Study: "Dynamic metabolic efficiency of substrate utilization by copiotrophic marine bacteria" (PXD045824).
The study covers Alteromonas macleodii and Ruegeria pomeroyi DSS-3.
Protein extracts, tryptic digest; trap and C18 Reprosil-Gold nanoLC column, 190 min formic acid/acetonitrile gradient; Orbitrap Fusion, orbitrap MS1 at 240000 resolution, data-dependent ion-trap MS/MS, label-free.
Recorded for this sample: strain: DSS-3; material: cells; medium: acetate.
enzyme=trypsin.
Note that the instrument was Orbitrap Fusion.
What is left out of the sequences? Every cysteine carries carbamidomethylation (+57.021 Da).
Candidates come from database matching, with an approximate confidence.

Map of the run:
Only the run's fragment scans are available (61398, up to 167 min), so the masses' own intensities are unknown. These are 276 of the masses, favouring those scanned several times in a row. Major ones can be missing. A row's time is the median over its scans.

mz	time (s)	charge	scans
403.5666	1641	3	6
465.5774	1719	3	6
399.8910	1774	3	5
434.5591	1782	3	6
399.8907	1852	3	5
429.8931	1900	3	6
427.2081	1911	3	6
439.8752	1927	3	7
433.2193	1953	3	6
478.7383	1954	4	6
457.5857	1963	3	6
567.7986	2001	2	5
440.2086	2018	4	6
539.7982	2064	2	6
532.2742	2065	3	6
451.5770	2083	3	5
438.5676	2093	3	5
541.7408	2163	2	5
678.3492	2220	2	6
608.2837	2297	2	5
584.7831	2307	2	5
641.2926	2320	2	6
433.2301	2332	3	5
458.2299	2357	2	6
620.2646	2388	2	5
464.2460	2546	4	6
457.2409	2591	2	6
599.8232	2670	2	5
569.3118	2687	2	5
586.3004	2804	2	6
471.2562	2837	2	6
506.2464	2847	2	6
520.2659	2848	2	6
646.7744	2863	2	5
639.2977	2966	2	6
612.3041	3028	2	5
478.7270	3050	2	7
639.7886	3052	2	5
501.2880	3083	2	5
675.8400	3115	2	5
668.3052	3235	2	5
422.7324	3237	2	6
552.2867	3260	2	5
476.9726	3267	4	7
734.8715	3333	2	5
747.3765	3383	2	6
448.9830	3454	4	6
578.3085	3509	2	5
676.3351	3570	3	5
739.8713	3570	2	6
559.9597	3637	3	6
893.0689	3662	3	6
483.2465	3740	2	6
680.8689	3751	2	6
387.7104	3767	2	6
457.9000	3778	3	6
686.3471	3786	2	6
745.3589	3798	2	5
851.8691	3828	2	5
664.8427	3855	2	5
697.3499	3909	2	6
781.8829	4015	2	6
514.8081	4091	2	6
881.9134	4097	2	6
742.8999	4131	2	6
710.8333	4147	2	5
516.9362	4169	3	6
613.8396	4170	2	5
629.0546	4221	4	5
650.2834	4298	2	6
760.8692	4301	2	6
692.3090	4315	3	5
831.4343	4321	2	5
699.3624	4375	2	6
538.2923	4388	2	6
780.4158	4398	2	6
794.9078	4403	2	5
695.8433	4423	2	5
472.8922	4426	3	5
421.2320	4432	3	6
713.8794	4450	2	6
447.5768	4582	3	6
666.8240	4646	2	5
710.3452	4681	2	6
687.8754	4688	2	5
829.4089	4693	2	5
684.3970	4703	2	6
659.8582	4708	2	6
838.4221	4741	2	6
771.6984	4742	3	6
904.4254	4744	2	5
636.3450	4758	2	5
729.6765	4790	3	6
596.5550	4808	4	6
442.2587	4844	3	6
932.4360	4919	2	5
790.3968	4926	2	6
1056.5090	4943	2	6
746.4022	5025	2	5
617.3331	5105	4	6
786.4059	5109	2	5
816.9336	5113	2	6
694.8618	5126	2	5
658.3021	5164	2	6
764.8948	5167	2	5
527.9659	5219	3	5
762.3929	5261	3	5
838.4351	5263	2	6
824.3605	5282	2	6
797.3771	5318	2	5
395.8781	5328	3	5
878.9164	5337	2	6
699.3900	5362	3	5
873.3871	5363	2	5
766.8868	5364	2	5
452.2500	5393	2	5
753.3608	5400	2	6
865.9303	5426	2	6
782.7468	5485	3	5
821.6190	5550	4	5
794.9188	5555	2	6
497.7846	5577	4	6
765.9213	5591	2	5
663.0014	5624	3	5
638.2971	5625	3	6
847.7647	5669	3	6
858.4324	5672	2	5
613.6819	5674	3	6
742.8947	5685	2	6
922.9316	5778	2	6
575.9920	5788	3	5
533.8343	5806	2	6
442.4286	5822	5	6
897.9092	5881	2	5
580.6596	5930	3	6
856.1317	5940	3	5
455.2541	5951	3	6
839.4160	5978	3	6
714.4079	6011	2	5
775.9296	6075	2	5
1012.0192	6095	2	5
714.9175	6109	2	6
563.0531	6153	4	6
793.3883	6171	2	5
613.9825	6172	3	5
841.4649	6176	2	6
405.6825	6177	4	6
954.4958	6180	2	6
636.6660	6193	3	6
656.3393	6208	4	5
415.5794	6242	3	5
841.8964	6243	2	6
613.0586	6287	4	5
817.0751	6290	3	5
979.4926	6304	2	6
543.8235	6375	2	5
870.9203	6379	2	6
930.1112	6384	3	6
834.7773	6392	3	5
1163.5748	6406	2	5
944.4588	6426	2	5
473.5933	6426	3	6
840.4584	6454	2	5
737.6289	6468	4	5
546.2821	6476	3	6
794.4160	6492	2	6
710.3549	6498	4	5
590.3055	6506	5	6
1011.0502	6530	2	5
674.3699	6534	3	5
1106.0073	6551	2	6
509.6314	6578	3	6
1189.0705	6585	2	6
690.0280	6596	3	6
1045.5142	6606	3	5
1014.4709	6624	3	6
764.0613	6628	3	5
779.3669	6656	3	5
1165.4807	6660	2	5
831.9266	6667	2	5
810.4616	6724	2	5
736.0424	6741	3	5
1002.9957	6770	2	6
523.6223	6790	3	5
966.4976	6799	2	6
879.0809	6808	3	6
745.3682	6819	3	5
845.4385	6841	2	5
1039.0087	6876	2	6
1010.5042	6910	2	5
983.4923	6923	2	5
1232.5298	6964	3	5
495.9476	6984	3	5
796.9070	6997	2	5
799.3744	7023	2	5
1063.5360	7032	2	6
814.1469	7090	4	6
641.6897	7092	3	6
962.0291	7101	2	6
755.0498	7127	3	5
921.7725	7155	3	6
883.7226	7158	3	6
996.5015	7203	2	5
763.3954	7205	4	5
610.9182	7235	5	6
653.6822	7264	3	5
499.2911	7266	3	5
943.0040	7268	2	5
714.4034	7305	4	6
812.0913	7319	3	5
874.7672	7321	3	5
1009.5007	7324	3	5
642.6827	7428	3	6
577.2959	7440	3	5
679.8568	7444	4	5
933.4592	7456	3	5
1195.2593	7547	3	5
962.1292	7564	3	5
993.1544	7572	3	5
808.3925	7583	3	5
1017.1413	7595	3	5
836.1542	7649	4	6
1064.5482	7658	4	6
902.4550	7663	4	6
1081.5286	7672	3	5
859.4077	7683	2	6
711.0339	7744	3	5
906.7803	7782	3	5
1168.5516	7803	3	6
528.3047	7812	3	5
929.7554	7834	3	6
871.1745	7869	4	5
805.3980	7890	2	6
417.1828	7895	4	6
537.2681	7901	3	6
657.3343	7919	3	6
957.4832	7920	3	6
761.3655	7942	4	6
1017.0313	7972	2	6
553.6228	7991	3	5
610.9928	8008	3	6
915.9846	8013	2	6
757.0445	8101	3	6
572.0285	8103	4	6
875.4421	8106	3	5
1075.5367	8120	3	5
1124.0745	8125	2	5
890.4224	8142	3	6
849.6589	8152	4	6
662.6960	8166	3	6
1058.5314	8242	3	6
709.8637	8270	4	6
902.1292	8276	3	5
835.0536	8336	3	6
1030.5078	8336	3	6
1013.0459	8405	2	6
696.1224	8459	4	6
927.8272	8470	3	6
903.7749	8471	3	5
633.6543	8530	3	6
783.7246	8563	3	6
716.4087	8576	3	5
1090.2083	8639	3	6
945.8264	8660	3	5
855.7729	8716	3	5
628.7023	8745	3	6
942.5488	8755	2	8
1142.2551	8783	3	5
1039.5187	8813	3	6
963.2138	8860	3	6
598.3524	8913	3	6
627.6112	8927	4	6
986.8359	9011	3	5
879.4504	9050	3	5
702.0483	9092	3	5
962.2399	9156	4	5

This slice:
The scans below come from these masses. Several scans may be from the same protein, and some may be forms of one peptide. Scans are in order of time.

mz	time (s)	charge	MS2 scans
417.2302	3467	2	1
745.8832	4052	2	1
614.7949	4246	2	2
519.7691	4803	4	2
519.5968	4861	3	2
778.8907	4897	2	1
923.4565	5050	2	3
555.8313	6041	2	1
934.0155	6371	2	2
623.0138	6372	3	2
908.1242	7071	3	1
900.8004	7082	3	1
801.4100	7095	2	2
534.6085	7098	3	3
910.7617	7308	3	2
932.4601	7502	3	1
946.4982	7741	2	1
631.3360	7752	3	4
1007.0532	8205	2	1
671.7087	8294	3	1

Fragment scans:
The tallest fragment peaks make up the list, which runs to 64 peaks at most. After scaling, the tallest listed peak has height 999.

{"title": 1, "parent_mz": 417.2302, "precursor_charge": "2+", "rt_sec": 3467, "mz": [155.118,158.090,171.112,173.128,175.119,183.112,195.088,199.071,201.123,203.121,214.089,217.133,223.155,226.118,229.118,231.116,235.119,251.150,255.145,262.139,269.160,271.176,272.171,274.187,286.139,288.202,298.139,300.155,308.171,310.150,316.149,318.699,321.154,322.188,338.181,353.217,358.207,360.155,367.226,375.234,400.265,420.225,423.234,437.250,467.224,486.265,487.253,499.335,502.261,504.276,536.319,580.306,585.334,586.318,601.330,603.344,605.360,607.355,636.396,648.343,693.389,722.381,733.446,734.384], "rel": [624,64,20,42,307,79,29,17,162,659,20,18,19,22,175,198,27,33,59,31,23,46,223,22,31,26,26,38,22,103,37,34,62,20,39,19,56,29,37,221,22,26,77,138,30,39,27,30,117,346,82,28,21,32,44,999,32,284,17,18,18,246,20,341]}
Fragment assignments: 175.119 y1; 288.202 y2; 375.234 y3; 504.276 y4; 603.344 y5; 734.384 y6; 231.116 b2; 158.090 y1-NH3; 271.176 y2-NH3; 358.207 y3-NH3; 486.265 y4-H2O; 487.253 y4-NH3; 585.334 y5-H2O; 586.318 y5-NH3; 203.121 a2; 173.128 int. SL-CO; 183.112 int. SL-H2O; 201.123 int. SL; 229.118 int. VE; 298.139 int. VES-H2O; 316.149 int. VES
First choice: VMVESLR, 99%

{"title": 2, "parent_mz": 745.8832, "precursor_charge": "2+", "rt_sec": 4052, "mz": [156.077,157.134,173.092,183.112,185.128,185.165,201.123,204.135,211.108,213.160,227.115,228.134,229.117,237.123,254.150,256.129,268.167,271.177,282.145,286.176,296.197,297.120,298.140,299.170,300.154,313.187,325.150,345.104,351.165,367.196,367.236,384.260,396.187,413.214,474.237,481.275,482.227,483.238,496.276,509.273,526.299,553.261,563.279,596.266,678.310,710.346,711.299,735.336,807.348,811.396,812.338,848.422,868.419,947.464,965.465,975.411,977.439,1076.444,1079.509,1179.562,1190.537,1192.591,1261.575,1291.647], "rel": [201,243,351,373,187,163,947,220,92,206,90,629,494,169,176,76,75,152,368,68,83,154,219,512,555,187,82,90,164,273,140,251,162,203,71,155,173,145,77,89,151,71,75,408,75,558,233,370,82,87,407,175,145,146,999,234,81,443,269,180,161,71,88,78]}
Fragment assignments: 156.077 y1; 227.115 y2; 413.214 y4; 710.346 y7; 811.396 y8; 868.419 y9; 965.465 y10; 483.238 y10^2; 1079.509 y11; 1192.591 y12; 228.134 b3; 299.170 b4; 526.299 b6; 947.464 y10-H2O; 474.237 y10-H2O^2; 509.273 b6-NH3; 271.177 a4; 256.129 int. PGT; 298.140 int. PAE; 553.261 int. PGTPAE
First choice: AGVALNPGTPAESVAH, 99%

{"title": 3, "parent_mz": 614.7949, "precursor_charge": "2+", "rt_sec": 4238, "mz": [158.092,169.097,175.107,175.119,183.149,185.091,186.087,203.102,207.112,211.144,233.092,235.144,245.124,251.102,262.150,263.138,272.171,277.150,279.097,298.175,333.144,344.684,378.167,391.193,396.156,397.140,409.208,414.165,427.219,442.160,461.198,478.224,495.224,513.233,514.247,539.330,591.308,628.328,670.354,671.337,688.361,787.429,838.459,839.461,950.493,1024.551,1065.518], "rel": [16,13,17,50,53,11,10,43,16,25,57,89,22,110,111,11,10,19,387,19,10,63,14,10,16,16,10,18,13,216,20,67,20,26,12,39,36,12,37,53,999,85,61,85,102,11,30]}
Fragment assignments: 175.119 y1; 262.150 y2; 391.193 y3; 478.224 y4; 591.308 y5; 688.361 y6; 344.684 y6^2; 787.429 y7; 950.493 y8; 1065.518 y9; 279.097 b2; 442.160 b3; 158.092 y1-NH3; 245.124 y2-NH3; 461.198 y4-NH3; 670.354 y6-H2O; 671.337 y6-NH3; 251.102 a2; 414.165 a3; 183.149 int. PI-CO; 211.144 int. PI; 235.144 int. YV-CO; 263.138 int. YV; 298.175 int. PIS; 378.167 int. DYV; 427.219 int. PISE; 514.247 int. PISES
First choice: YDYVPISESR, 99%

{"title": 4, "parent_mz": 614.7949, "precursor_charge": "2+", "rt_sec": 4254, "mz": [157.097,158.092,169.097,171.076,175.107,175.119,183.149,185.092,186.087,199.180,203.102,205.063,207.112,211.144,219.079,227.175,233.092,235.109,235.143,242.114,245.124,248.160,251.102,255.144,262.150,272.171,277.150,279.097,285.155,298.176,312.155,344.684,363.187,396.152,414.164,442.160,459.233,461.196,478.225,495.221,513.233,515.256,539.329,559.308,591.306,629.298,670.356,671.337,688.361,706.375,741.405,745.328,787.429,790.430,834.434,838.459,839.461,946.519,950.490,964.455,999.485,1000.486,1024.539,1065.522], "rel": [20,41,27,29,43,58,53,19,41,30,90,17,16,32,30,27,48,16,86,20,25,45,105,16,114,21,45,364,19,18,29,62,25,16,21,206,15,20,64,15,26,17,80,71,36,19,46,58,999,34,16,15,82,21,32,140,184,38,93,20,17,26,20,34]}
Same precursor as scan 3 and at about the same time. The peaks in common include scan 3's y2, y4, y5, y6, y6^2, y7, y8 and y9.
Fragment assignments: 175.119 y1; 262.150 y2; 478.225 y4; 591.306 y5; 688.361 y6; 344.684 y6^2; 787.429 y7; 950.490 y8; 1065.522 y9; 279.097 b2; 442.160 b3; 158.092 y1-NH3; 245.124 y2-NH3; 461.196 y4-NH3; 670.356 y6-H2O; 671.337 y6-NH3; 251.102 a2; 414.164 a3; 183.149 int. PI-CO; 211.144 int. PI; 298.176 int. PIS
First choice: YDYVPISESR, 99%

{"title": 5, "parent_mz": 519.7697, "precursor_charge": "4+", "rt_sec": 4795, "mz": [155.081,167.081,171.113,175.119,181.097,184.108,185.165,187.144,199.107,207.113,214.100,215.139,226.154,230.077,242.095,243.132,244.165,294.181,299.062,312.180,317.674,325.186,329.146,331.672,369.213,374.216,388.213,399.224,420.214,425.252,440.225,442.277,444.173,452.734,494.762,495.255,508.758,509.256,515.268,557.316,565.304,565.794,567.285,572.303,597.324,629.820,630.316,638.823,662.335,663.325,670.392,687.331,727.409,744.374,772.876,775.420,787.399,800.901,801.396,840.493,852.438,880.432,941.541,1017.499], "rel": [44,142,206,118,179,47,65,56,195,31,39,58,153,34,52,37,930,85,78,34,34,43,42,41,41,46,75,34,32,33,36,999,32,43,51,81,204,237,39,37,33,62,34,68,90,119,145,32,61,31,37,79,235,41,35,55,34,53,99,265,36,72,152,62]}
Fragment assignments: 244.165 y2; 572.303 y6; 687.331 y7; 852.438 y16^2; 638.823 b11^2; 226.154 y2-H2O; 242.095 b2-H2O; 880.432 b8-NH3; 440.225 b8-H2O^2; 1017.499 b9-NH3; 508.758 b9-H2O^2; 565.304 b10-H2O^2; 565.794 b10-NH3^2; 629.820 b11-H2O^2; 630.316 b11-NH3^2; 744.374 b13-NH3^2; 772.876 b14-NH3^2; 800.901 b15-H2O^2; 801.396 b15-NH3^2; 515.268 prec-H2O^4; 230.077 int. DGG; 329.146 int. DGGV; 509.256 b9-H2O^2+i
First choice: QMIGDRPVHIEIDGGVDPK, 90%

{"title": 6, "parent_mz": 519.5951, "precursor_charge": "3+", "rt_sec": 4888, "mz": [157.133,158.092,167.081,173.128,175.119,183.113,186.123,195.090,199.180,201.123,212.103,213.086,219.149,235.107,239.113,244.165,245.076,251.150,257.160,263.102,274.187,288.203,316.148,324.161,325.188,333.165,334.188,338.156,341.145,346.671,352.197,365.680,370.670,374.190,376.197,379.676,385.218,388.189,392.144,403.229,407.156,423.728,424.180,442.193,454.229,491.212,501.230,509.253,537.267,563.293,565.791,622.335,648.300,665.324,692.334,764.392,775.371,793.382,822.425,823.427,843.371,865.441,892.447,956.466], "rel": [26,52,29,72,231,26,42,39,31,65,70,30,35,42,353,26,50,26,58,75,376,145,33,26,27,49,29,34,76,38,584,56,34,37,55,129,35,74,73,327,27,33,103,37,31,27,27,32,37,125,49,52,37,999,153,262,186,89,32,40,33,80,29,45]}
Fragment assignments: 175.119 y1; 274.187 y2; 403.229 y3; 665.324 y5; 333.165 y5^2; 764.392 y6; 865.441 y7; 239.113 b2; 352.197 b3; 563.293 b5; 692.334 b6; 346.671 b6^2; 793.382 b7; 892.447 b8; 158.092 y1-NH3; 257.160 y2-NH3; 385.218 y3-H2O; 501.230 y4-NH3; 648.300 y5-NH3; 324.161 y5-H2O^2; 374.190 y6-NH3^2; 334.188 b3-H2O; 338.156 b6-NH3^2; 775.371 b7-H2O; 388.189 b7-H2O^2; 173.128 int. TV-CO; 183.113 int. TV-H2O; 201.123 int. TV; 212.103 int. PN; 235.107 int. FD-CO; 245.076 int. DE; 251.150 int. HL; 263.102 int. FD; 325.188 int. LPN; 341.145 int. PNE; 392.144 int. FDE; 442.193 int. PNET; 454.229 int. LPNE; 491.212 int. VFDE
First choice: THLPNETVFDEVR, 99%

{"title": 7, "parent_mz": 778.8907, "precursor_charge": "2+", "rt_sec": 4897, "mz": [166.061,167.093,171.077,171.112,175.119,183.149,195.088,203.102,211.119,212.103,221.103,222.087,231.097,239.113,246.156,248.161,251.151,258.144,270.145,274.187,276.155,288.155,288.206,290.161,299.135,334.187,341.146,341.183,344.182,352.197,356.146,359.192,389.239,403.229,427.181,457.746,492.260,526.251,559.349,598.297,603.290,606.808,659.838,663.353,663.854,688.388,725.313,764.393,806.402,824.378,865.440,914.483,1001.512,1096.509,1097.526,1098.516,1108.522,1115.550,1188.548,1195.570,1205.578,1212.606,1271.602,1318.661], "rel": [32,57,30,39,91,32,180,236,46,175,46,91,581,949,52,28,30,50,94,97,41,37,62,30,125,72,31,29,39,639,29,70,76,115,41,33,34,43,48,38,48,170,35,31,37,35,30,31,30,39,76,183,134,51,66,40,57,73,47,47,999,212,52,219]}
Same neutral mass as scan 6, at another charge and at about the same time. Recurring here: that scan's b2, b3, y1, y2, y3, y6 and y7.
Fragment assignments: 175.119 y1; 274.187 y2; 403.229 y3; 764.393 y6; 865.440 y7; 1108.522 y9; 1205.578 y10; 603.290 y10^2; 1318.661 y11; 659.838 y11^2; 239.113 b2; 352.197 b3; 1188.548 y10-NH3; 221.103 b2-H2O; 334.187 b3-H2O; 211.119 a2; 212.103 int. PN; 251.151 int. HL; 341.146 int. PNE
First choice: THLPNETVFDEVR, 99%
Likely also present: TELPNSPEEAVLEK (2+), giving 231.097 b2; 276.155 y2; 344.182 b3; 389.239 y3; 688.388 y6; 914.483 y8; 1001.512 y9; 1115.550 y10; 1212.606 y11

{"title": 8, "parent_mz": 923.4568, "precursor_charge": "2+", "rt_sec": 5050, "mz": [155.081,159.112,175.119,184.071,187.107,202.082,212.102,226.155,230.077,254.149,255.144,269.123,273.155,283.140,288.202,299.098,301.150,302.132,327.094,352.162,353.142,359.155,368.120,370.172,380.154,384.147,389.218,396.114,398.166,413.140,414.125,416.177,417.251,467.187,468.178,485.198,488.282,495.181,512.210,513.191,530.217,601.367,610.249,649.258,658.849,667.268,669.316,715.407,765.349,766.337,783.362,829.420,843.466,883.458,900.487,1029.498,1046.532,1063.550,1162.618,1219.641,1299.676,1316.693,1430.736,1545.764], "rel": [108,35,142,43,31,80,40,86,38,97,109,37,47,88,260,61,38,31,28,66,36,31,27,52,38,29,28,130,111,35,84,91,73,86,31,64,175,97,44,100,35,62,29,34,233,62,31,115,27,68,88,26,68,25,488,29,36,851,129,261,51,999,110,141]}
Fragment assignments: 175.119 y1; 288.202 y2; 488.282 y4; 601.367 y5; 715.407 y6; 843.466 y7; 900.487 y8; 1063.550 y9; 1162.618 y10; 1219.641 y11; 1316.693 y12; 658.849 y12^2; 1430.736 y13; 1545.764 y14; 202.082 b3; 301.150 b4; 416.177 b5; 530.217 b6; 783.362 b9; 883.458 y8-NH3; 1046.532 y9-NH3; 1299.676 y12-NH3; 184.071 b3-H2O; 283.140 b4-H2O; 398.166 b5-H2O; 512.210 b6-H2O; 513.191 b6-NH3; 610.249 b7-NH3; 667.268 b8-NH3; 765.349 b9-H2O; 766.337 b9-NH3; 273.155 a4; 155.081 int. PG; 159.112 int. SV-CO; 187.107 int. SV; 212.102 int. NP; 230.077 int. DN; 254.149 int. PGV; 269.123 int. NPG; 302.132 int. SVD; 359.155 int. GSVD; 384.147 int. DNPG
First choice: GGSVDNPGVYGQNIAEIR, 99%

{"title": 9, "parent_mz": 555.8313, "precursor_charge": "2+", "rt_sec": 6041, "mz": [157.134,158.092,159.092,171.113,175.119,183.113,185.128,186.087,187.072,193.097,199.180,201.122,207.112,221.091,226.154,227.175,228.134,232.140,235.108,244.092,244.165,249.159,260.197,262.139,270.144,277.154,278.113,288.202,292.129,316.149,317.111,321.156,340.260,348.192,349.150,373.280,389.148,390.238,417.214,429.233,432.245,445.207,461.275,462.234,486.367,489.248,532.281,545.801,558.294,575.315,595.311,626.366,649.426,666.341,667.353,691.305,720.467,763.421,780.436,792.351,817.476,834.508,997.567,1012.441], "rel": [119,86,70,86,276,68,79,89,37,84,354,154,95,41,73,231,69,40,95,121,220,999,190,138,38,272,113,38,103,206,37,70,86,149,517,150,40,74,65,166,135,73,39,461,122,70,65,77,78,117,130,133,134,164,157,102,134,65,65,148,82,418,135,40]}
Fragment assignments: 260.197 y2; 373.280 y3; 486.367 y4; 649.426 y5; 720.467 y6; 834.508 y7; 997.567 y8; 277.154 b2; 462.234 b4; 817.476 y7-NH3; 445.207 b4-NH3; 249.159 a2; 340.260 int. LIL; 348.192 int. AYL; 349.150 int. YNA; 390.238 int. YLI; 461.275 int. AYLI
First choice: LYNAYLILK, 99%
Likely also present: IISDIIGYTSDNMPK (3+), giving 227.175 b2; 244.165 y2; 429.233 b4; 489.248 y4; 691.305 y6; 792.351 y7; 1012.441 y9

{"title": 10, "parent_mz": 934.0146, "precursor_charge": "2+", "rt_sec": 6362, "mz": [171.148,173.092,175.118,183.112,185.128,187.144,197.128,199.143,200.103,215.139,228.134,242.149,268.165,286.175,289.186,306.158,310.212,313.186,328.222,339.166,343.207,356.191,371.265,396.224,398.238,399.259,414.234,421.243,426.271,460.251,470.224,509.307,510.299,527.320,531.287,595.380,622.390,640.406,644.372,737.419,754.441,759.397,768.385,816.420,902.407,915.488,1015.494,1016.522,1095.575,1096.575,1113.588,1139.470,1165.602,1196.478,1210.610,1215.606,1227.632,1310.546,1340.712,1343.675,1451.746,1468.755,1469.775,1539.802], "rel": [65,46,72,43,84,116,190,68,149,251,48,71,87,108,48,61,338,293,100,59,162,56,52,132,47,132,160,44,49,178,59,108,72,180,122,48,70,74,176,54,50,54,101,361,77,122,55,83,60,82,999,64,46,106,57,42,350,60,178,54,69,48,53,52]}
Fragment assignments: 289.186 y3; 460.251 y5; 531.287 y6; 644.372 y7; 759.397 y8; 816.420 y9; 915.488 y10; 1113.588 y12; 1227.632 y13; 1340.712 y14; 1539.802 y16; 215.139 b2; 328.222 b3; 399.259 b4; 527.320 b5; 640.406 b6; 754.441 b7; 1095.575 y12-H2O; 1210.610 y13-NH3; 1451.746 y15-NH3; 197.128 b2-H2O; 310.212 b3-H2O; 509.307 b5-H2O; 622.390 b6-H2O; 737.419 b7-NH3; 187.144 a2; 371.265 a4; 185.128 int. LA; 200.103 int. AQ; 228.134 int. LN; 242.149 int. QL; 268.165 int. TLA-H2O; 286.175 int. TLA; 313.186 int. LAQ; 356.191 int. QLN; 414.234 int. TLAQ; 426.271 int. LAQL; 470.224 int. PTVGD
First choice: ITLAQLNPTVGDLAGNAAK, 99%
Likely also present: AADPGIQSLLGMQGADPAR (2+), giving 175.118 y1; 343.207 y3; 1015.494 y10; 1215.606 y12; 1343.675 y13

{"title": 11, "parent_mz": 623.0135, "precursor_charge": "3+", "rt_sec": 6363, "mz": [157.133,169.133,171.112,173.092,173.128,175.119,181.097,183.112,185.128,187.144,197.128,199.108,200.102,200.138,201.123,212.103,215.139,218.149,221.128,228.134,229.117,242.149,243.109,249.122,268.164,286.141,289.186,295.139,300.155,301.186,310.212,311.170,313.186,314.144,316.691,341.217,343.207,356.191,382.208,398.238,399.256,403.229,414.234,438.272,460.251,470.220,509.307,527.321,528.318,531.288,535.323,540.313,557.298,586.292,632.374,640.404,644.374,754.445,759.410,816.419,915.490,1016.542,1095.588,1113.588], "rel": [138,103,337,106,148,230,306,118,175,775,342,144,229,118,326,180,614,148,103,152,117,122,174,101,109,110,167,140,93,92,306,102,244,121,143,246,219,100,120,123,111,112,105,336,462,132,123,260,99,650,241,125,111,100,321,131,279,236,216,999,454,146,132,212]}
Same neutral mass as scan 10, in a different charge state and at about the same time. Shared peaks include that scan's b7, y3, y5, y6, y7, y9, y10 and y12.
Fragment assignments: 218.149 y2; 289.186 y3; 403.229 y4; 460.251 y5; 531.288 y6; 644.374 y7; 816.419 y9; 915.490 y10; 1016.542 y11; 1113.588 y12; 557.298 y12^2; 215.139 b2; 399.256 b4; 527.321 b5; 640.404 b6; 754.445 b7; 200.138 y2-H2O; 201.123 y2-NH3; 1095.588 y12-H2O; 197.128 b2-H2O; 310.212 b3-H2O; 509.307 b5-H2O; 187.144 a2; 157.133 int. LA-CO; 171.112 int. PT-CO; 181.097 int. PT-H2O; 185.128 int. LA; 199.108 int. PT; 200.102 int. AQ; 212.103 int. NP; 228.134 int. LN; 229.117 int. DL; 242.149 int. QL; 243.109 int. AGN; 286.141 int. GDL; 300.155 int. DLA; 313.186 int. LAQ; 314.144 int. AGNA; 356.191 int. QLN; 414.234 int. TLAQ; 470.220 int. PTVGD
First choice: ITLAQLNPTVGDLAGNAAK, 99%

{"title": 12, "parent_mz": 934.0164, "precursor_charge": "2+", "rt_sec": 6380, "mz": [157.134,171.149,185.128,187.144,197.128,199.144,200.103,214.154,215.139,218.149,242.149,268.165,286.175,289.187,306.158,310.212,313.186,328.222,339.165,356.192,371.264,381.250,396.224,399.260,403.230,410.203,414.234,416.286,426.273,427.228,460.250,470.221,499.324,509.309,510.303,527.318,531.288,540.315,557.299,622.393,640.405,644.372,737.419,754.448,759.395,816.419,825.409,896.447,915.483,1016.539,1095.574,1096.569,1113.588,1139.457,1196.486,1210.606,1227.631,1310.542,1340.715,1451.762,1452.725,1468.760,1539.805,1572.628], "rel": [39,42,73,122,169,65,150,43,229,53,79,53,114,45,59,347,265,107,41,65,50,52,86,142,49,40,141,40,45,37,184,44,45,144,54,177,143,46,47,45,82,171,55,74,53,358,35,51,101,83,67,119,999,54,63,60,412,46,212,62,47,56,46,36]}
Same neutral mass as scan 11, in a different charge state and at about the same time. The peaks in common include that scan's y5, y6, y7, y9, y10, y11, y12 and y12^2.
Fragment assignments: 218.149 y2; 289.187 y3; 403.230 y4; 460.250 y5; 531.288 y6; 644.372 y7; 759.395 y8; 816.419 y9; 915.483 y10; 1016.539 y11; 1113.588 y12; 557.299 y12^2; 1227.631 y13; 1340.715 y14; 1539.805 y16; 215.139 b2; 328.222 b3; 399.260 b4; 527.318 b5; 640.405 b6; 754.448 b7; 1095.574 y12-H2O; 1096.569 y12-NH3; 1210.606 y13-NH3; 197.128 b2-H2O; 310.212 b3-H2O; 381.250 b4-H2O; 509.309 b5-H2O; 622.393 b6-H2O; 737.419 b7-NH3; 187.144 a2; 371.264 a4; 499.324 a5; 157.134 int. LA-CO; 185.128 int. LA; 200.103 int. AQ; 214.154 int. QL-CO; 242.149 int. QL; 268.165 int. TLA-H2O; 286.175 int. TLA; 313.186 int. LAQ; 356.192 int. QLN; 414.234 int. TLAQ; 426.273 int. LAQL; 427.228 int. AQLN; 470.221 int. PTVGD
First choice: ITLAQLNPTVGDLAGNAAK, 99%

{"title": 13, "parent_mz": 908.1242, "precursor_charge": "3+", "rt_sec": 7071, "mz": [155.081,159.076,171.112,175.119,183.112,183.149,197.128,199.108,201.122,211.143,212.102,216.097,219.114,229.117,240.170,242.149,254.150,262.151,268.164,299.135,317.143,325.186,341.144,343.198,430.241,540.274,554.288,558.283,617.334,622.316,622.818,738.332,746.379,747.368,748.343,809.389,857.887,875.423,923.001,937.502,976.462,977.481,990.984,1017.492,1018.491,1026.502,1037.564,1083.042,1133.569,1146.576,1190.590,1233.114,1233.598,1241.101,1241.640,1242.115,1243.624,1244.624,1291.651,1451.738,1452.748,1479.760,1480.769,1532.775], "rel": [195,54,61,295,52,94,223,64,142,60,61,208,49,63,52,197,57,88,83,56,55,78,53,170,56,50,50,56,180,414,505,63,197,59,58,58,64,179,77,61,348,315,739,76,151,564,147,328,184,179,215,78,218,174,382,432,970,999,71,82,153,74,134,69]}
Fragment assignments: 175.119 y1; 262.151 y2; 617.334 y5; 746.379 y6; 875.423 y7; 976.462 y8; 1146.576 y10; 1243.624 y11; 622.316 y11^2; 748.343 y13^2; 990.984 y18^2; 1026.502 y19^2; 1083.042 y20^2; 1133.569 y21^2; 1190.590 y22^2; 1241.101 y23^2; 242.149 b3; 343.198 b4; 558.283 b6; 1479.760 b15; 1017.492 y19-H2O^2; 325.186 b4-H2O; 540.274 b6-H2O; 155.081 int. PG; 159.076 int. GT; 171.112 int. AV; 183.112 int. VT-H2O; 183.149 int. PL-CO; 201.122 int. VT; 211.143 int. PL; 216.097 int. TN; 219.114 int. FA; 268.164 int. PGL; 299.135 int. TNT-H2O; 317.143 int. TNT; 622.818 y11^2+i; 1244.624 y11+i
First choice: AAVTNTLAPLFAGTEPGLTEENIQSR and a sodium ion in place of a proton (+21.982 Da), position not fixed by the fragments, 90%

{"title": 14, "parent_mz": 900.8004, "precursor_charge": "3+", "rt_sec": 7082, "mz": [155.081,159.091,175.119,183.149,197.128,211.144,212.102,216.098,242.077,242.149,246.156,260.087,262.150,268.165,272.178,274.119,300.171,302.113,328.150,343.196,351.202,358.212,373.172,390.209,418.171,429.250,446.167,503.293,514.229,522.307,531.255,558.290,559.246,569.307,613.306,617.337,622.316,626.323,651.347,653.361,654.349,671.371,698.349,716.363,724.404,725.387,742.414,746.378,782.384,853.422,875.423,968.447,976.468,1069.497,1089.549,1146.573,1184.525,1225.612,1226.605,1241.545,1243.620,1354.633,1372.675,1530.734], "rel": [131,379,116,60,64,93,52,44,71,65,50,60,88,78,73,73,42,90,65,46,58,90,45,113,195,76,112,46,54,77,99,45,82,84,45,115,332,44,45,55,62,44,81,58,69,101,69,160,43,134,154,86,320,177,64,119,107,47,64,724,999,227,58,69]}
Against scan 13, this peptide measures about 21.97 Da lighter. Recurring here: scan 13's y2, y5, y6, y7, y8, y10, y11 and y11^2.
Fragment assignments: 175.119 y1; 262.150 y2; 390.209 y3; 503.293 y4; 617.337 y5; 746.378 y6; 875.423 y7; 976.468 y8; 1089.549 y9; 1146.573 y10; 1243.620 y11; 622.316 y11^2; 1372.675 y12; 1530.734 y14; 242.149 b3; 343.196 b4; 558.290 b6; 671.371 b7; 742.414 b8; 1225.612 y11-H2O; 1226.605 y11-NH3; 613.306 y11-H2O^2; 653.361 b7-H2O; 654.349 b7-NH3; 724.404 b8-H2O; 725.387 b8-NH3; 155.081 int. PG; 183.149 int. PL-CO; 211.144 int. PL; 216.098 int. TN; 268.165 int. PGL; 328.150 int. TEP; 358.212 int. PLF; 429.250 int. APLF
First choice: AAVTNTLAPLFAGTEPGLTEENIQSR, 99%
Likely also present: GSDWLGDTDAMEYLAR (2+), giving 246.156 y2; 260.087 b3; 446.167 b4; 522.307 y4; 559.246 b5; 651.347 y5; 782.384 y6; 853.422 y7; 968.447 y8; 1069.497 y9; 1184.525 y10; 1241.545 y11; 1354.633 y12

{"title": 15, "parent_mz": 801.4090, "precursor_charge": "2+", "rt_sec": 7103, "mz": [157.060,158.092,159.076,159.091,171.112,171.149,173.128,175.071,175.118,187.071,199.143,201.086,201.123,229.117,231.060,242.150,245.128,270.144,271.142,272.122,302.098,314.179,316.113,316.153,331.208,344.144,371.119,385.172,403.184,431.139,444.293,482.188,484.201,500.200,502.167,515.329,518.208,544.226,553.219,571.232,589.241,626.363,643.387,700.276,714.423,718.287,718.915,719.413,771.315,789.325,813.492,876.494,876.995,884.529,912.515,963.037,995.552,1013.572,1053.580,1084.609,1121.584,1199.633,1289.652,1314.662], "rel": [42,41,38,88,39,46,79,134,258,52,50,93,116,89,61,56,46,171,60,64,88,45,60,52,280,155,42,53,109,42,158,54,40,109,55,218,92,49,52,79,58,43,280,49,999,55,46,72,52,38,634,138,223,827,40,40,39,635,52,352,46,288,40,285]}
Fragment assignments: 175.118 y1; 331.208 y3; 444.293 y4; 515.329 y5; 643.387 y6; 714.423 y7; 813.492 y8; 884.529 y9; 1013.572 y10; 1084.609 y11; 1199.633 y12; 1314.662 y13; 175.071 b2; 403.184 b4; 518.208 b5; 589.241 b6; 718.287 b7; 789.325 b8; 158.092 y1-NH3; 314.179 y3-NH3; 626.363 y6-NH3; 995.552 y10-H2O; 157.060 b2-H2O; 270.144 b3-H2O; 385.172 b4-H2O; 500.200 b5-H2O; 571.232 b6-H2O; 700.276 b7-H2O; 771.315 b8-H2O; 159.076 int. DA-CO; 171.112 int. AV; 173.128 int. SL-CO; 187.071 int. DA; 201.086 int. AE; 201.123 int. SL; 229.117 int. LD; 231.060 int. DD; 242.150 int. AVA; 271.142 int. AQA; 272.122 int. AEA; 302.098 int. DDA; 316.113 int. DAE; 344.144 int. LDD; 431.139 int. DDAE
First choice: SSLDDAEAVAQALGVR, 99%

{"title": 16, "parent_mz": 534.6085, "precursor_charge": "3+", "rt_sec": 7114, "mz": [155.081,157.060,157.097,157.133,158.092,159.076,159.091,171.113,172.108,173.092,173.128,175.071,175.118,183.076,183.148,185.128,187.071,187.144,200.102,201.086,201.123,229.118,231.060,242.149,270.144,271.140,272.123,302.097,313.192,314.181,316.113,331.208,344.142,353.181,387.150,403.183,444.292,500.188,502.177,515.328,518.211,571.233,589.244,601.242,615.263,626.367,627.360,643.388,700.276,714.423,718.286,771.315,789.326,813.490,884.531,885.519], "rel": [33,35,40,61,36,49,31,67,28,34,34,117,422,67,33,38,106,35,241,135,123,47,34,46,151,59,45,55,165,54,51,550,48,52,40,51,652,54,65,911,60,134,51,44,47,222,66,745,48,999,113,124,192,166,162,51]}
Same neutral mass as scan 15, in a different charge state and at about the same time. Shared peaks include that scan's y1, y3, y4, y5, y6, y7, y8 and y9.
Fragment assignments: 175.118 y1; 331.208 y3; 444.292 y4; 515.328 y5; 643.388 y6; 714.423 y7; 813.490 y8; 884.531 y9; 175.071 b2; 403.183 b4; 518.211 b5; 589.244 b6; 718.286 b7; 789.326 b8; 158.092 y1-NH3; 314.181 y3-NH3; 626.367 y6-NH3; 157.060 b2-H2O; 270.144 b3-H2O; 571.233 b6-H2O; 700.276 b7-H2O; 771.315 b8-H2O; 157.097 int. GV; 157.133 int. AL-CO; 159.076 int. DA-CO; 171.113 int. AV; 172.108 int. AQ-CO; 173.092 int. AE-CO; 173.128 int. SL-CO; 183.076 int. AE-H2O; 185.128 int. AL; 187.071 int. DA; 200.102 int. AQ; 201.086 int. AE; 201.123 int. SL; 229.118 int. LD; 231.060 int. DD; 242.149 int. AVA; 271.140 int. AQA; 272.123 int. AEA; 302.097 int. DDA; 316.113 int. DAE; 344.142 int. LDD; 387.150 int. DAEA
First choice: SSLDDAEAVAQALGVR, 99%

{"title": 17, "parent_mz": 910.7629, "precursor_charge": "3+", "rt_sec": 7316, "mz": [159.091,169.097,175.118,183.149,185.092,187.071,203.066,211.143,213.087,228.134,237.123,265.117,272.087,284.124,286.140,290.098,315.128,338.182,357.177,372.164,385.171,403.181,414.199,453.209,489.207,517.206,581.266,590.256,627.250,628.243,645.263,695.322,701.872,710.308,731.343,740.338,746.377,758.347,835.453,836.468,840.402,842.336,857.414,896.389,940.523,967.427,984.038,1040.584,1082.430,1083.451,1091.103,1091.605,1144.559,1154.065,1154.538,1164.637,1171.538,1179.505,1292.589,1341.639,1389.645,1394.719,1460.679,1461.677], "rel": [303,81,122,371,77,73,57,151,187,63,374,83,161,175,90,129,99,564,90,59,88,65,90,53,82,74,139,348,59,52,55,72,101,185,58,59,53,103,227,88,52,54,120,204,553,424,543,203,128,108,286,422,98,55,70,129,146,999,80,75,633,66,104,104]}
Fragment assignments: 175.118 y1; 338.182 y2; 453.209 y3; 581.266 y4; 710.308 y5; 896.389 y6; 967.427 y7; 1179.505 y9; 590.256 y9^2; 1292.589 y10; 1389.645 y11; 695.322 y11^2; 1460.679 y12; 517.206 b5; 645.263 b6; 758.347 b7; 857.414 b8; 1171.538 b11; 1341.639 b13; 627.250 b6-H2O; 740.338 b7-H2O; 489.207 a5; 169.097 int. AP; 183.149 int. PL-CO; 185.092 int. PD-CO; 187.071 int. EG; 211.143 int. PL; 213.087 int. PD; 228.134 int. VQ; 284.124 int. PDA; 286.140 int. GEV; 315.128 int. QGE; 357.177 int. GEVA; 372.164 int. GWQ; 414.199 int. VQGE; 159.091 imm W; 1461.677 y12+i
First choice: GSEGWQIVQGEVAPLPDAWEQDYR, 99%

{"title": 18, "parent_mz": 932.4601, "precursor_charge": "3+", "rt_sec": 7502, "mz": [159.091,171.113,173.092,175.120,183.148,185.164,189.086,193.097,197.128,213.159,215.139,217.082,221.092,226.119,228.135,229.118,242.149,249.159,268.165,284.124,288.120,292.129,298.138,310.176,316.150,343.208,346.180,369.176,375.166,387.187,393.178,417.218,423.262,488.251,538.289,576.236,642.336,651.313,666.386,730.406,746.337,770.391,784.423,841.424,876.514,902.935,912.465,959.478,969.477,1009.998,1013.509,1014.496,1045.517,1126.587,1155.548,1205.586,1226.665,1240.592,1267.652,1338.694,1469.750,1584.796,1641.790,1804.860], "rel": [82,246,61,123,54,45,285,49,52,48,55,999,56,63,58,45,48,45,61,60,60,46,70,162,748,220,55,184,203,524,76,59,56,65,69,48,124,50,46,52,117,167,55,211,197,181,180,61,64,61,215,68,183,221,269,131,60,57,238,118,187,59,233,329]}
Fragment assignments: 310.176 y2; 423.262 y3; 538.289 y4; 666.386 y5; 876.514 y7; 1267.652 y11; 1338.694 y12; 1469.750 y13; 1584.796 y14; 1641.790 y15; 1804.860 y16; 902.935 y16^2; 959.478 y17^2; 1009.998 y18^2; 1045.517 y19^2; 1155.548 y21^2; 1240.592 y23^2; 217.082 b2; 316.150 b3; 387.187 b4; 298.138 b3-H2O; 369.176 b4-H2O; 189.086 a2; 171.113 int. VA; 173.092 int. AT; 193.097 int. GY-CO; 197.128 int. TI-H2O; 215.139 int. TI; 221.092 int. GY; 228.135 int. AVG; 229.118 int. EV; 292.129 int. GYA; 375.166 int. YNP; 393.178 int. GYAT; 488.251 int. YNPI
First choice: SEVAVGYATIYGDMAGGYNPIKDLYK, 99%

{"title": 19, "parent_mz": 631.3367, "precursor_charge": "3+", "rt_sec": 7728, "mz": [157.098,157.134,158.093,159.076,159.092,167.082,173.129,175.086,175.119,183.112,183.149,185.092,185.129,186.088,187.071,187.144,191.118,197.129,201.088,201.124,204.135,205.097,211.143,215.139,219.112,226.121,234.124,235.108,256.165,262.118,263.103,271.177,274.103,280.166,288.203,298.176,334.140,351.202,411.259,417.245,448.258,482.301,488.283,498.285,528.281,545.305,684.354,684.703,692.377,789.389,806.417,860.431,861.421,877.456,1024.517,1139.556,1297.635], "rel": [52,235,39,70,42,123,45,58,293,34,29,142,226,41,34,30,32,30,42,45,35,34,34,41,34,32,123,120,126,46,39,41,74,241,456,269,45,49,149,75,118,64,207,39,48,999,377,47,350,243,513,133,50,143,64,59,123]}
Fragment assignments: 175.119 y1; 288.203 y2; 417.245 y3; 488.283 y4; 545.305 y5; 692.377 y6; 806.417 y7; 877.456 y8; 1024.517 y9; 1139.556 y10; 1297.635 y12; 185.129 b2; 482.301 b5; 158.093 y1-NH3; 271.177 y2-NH3; 528.281 y5-NH3; 789.389 y7-NH3; 860.431 y8-NH3; 351.202 b4-H2O; 157.134 a2; 157.098 int. PS-CO; 159.076 int. SA; 167.082 int. PS-H2O; 173.129 int. SI-CO; 183.112 int. SI-H2O; 185.092 int. PS; 186.088 int. AN; 187.071 int. AD; 191.118 int. FA-CO; 201.088 int. AE; 201.124 int. SI; 205.097 int. FG; 219.112 int. FA; 234.124 int. NF-CO; 235.108 int. DF-CO; 262.118 int. NF; 263.103 int. DF; 274.103 int. SAD; 280.166 int. PSI-H2O; 298.176 int. PSI; 334.140 int. ADF; 411.259 int. PSIL
First choice: IAPSILSADFANFGAEIR, 99%

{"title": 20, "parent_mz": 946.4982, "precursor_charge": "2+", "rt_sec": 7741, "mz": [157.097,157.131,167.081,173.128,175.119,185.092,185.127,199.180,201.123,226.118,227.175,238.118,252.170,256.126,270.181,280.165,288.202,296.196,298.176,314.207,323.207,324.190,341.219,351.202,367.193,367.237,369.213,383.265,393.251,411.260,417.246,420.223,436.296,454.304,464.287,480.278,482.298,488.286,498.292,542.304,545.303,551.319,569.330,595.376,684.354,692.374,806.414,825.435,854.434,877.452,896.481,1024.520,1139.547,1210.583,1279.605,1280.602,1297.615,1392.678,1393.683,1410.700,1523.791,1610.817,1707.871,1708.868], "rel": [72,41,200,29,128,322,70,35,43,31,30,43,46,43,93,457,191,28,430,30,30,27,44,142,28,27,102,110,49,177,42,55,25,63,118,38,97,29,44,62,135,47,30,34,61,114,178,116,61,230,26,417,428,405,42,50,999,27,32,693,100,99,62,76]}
Same neutral mass as scan 19, at another charge and at about the same time. Recurring here: scan 19's y4, y5, y6, y7, y8, y9, y10 and y12.
Fragment assignments: 175.119 y1; 288.202 y2; 417.246 y3; 488.286 y4; 545.303 y5; 692.374 y6; 806.414 y7; 877.452 y8; 1024.520 y9; 1139.547 y10; 1210.583 y11; 1297.615 y12; 1410.700 y13; 1523.791 y14; 1610.817 y15; 1707.871 y16; 854.434 y16^2; 185.127 b2; 369.213 b4; 482.298 b5; 595.376 b6; 1279.605 y12-H2O; 1392.678 y13-H2O; 1393.683 y13-NH3; 351.202 b4-H2O; 464.287 b5-H2O; 157.131 a2; 341.219 a4; 454.304 a5; 157.097 int. PS-CO; 167.081 int. PS-H2O; 173.128 int. SI-CO; 185.092 int. PS; 199.180 int. IL-CO; 201.123 int. SI; 227.175 int. IL; 280.165 int. PSI-H2O; 296.196 int. SIL-H2O; 298.176 int. PSI; 314.207 int. SIL; 411.260 int. PSIL; 498.292 int. PSILS; 569.330 int. PSILSA; 1280.602 y12-H2O+i; 1708.868 y16+i
First choice: IAPSILSADFANFGAEIR, 99%

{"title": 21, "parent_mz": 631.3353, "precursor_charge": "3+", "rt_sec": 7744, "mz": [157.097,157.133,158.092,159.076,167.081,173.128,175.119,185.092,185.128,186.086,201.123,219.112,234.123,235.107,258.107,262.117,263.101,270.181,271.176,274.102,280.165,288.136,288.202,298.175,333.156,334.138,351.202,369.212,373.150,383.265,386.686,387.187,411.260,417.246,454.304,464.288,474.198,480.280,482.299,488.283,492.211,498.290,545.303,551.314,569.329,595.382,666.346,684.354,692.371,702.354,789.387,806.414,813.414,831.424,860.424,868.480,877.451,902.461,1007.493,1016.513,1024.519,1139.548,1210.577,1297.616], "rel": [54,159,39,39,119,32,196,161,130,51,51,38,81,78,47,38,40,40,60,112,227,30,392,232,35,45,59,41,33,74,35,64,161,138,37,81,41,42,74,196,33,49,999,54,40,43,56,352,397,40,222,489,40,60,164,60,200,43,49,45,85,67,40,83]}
The same neutral mass as scan 20, at another charge and at about the same time. Recurring here: that scan's y5, y6, y7, y8, y9, y10, y11 and y12.
Fragment assignments: 175.119 y1; 288.202 y2; 417.246 y3; 488.283 y4; 545.303 y5; 692.371 y6; 806.414 y7; 877.451 y8; 1024.519 y9; 1139.548 y10; 1210.577 y11; 1297.616 y12; 185.128 b2; 369.212 b4; 482.299 b5; 595.382 b6; 868.480 b9; 158.092 y1-NH3; 271.176 y2-NH3; 789.387 y7-NH3; 860.424 y8-NH3; 1007.493 y9-NH3; 351.202 b4-H2O; 464.288 b5-H2O; 157.133 a2; 454.304 a5; 157.097 int. PS-CO; 159.076 int. SA; 167.081 int. PS-H2O; 173.128 int. SI-CO; 185.092 int. PS; 186.086 int. AN; 201.123 int. SI; 219.112 int. FA; 234.123 int. NF-CO; 235.107 int. DF-CO; 258.107 int. GAE; 262.117 int. NF; 263.101 int. DF; 274.102 int. SAD; 280.165 int. PSI-H2O; 298.175 int. PSI; 333.156 int. FAN; 334.138 int. ADF; 387.187 int. LSAD; 411.260 int. PSIL; 498.290 int. PSILS; 569.329 int. PSILSA
First choice: IAPSILSADFANFGAEIR, 99%

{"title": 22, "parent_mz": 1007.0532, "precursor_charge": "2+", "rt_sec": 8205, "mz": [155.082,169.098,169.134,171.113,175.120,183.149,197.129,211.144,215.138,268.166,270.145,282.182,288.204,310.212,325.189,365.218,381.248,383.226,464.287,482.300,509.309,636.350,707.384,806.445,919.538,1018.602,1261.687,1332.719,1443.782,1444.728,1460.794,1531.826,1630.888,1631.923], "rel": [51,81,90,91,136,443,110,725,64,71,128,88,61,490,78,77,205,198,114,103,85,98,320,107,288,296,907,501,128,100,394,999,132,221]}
Fragment assignments: 175.120 y1; 636.350 y6; 707.384 y7; 806.445 y8; 919.538 y9; 1018.602 y10; 1261.687 y13; 1332.719 y14; 1460.794 y15; 1531.826 y16; 1630.888 y17; 270.145 b3; 383.226 b4; 482.300 b5; 1443.782 y15-NH3; 155.082 b2-H2O; 365.218 b4-H2O; 464.287 b5-H2O; 169.098 int. AP; 171.113 int. VA; 183.149 int. PL-CO; 211.144 int. PL; 282.182 int. APL; 310.212 int. PLV; 381.248 int. APLV; 509.309 int. PLVAQ
First choice: TAPLVAQAGADVLVAGSAVFR, 90%

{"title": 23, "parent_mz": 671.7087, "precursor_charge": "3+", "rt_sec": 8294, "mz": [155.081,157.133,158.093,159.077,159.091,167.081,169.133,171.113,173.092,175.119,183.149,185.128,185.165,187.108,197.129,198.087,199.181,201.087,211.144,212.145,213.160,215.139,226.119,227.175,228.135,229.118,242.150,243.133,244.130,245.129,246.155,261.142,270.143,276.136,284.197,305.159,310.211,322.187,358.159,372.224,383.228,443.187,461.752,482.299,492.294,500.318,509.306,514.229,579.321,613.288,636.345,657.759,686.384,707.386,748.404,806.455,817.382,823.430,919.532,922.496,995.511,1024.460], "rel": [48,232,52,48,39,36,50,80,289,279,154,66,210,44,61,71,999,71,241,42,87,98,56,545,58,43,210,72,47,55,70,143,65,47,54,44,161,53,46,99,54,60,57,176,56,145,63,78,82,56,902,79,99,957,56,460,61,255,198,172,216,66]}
Same neutral mass as scan 22, at another charge. Recurring here: that scan's b3, b4, b5, y1, y6, y7, y8 and y9.
Fragment assignments: 175.119 y1; 322.187 y2; 492.294 y4; 579.321 y5; 636.345 y6; 707.386 y7; 806.455 y8; 919.532 y9; 173.092 b2; 270.143 b3; 383.228 b4; 482.299 b5; 995.511 b11; 158.093 y1-NH3; 305.159 y2-NH3; 155.081 b2-H2O; 242.150 a3; 159.077 int. SA; 171.113 int. VA; 183.149 int. PL-CO; 185.165 int. LV-CO; 211.144 int. PL; 213.160 int. LV; 228.135 int. VAG; 284.197 int. LVA; 310.211 int. PLV; 509.306 int. PLVAQ; 212.145 int. PL+i
First choice: TAPLVAQAGADVLVAGSAVFR, 99%

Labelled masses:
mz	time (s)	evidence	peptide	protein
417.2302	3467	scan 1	VMVESLR	nadE
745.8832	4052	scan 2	AGVALNPGTPAESVAH	rpe
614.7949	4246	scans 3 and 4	YDYVPISESR	nadE
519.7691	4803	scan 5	QMIGDRPVHIEIDGGVDPK	rpe
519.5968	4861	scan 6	THLPNETVFDEVR	nadE
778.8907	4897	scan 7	THLPNETVFDEVR	nadE
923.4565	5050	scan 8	GGSVDNPGVYGQNIAEIR	rpe
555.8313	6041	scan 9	LYNAYLILK	nadE
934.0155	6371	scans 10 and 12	ITLAQLNPTVGDLAGNAAK	nadE
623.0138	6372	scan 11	ITLAQLNPTVGDLAGNAAK	nadE
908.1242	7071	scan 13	AAVTNTLAPLFAGTEPGLTEENIQSR with a sodium ion in place of a proton (+21.982 Da) (unlocalised)	nadE
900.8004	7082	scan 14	AAVTNTLAPLFAGTEPGLTEENIQSR	nadE
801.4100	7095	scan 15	SSLDDAEAVAQALGVR	nadE
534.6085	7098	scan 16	SSLDDAEAVAQALGVR	nadE
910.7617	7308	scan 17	GSEGWQIVQGEVAPLPDAWEQDYR	nadE
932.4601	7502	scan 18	SEVAVGYATIYGDMAGGYNPIKDLYK	nadE
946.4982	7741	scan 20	IAPSILSADFANFGAEIR	rpe
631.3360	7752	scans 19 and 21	IAPSILSADFANFGAEIR	rpe
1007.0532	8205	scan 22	TAPLVAQAGADVLVAGSAVFR	rpe
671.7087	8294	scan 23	TAPLVAQAGADVLVAGSAVFR	rpe

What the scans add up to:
- Scans 1, 3, 4, 6, 7, 9, 10, 11, 12, 13, 14, 15, 16, 17 and 18: 9 peptides of Glutamine-dependent NAD(+) synthetase (nadE, Q5LWB6). These scans cover residues 7-25, 95-103, 114-126, 246-276, 326-377 and 401-426 of its 552 residues.
- Scans 2, 5, 8, 19, 20, 21, 22 and 23: 5 peptides of Ribulose-phosphate 3-epimerase (rpe, Q5LVC3). These scans cover residues 9-26, 115-130 and 164-221 of its 229 residues.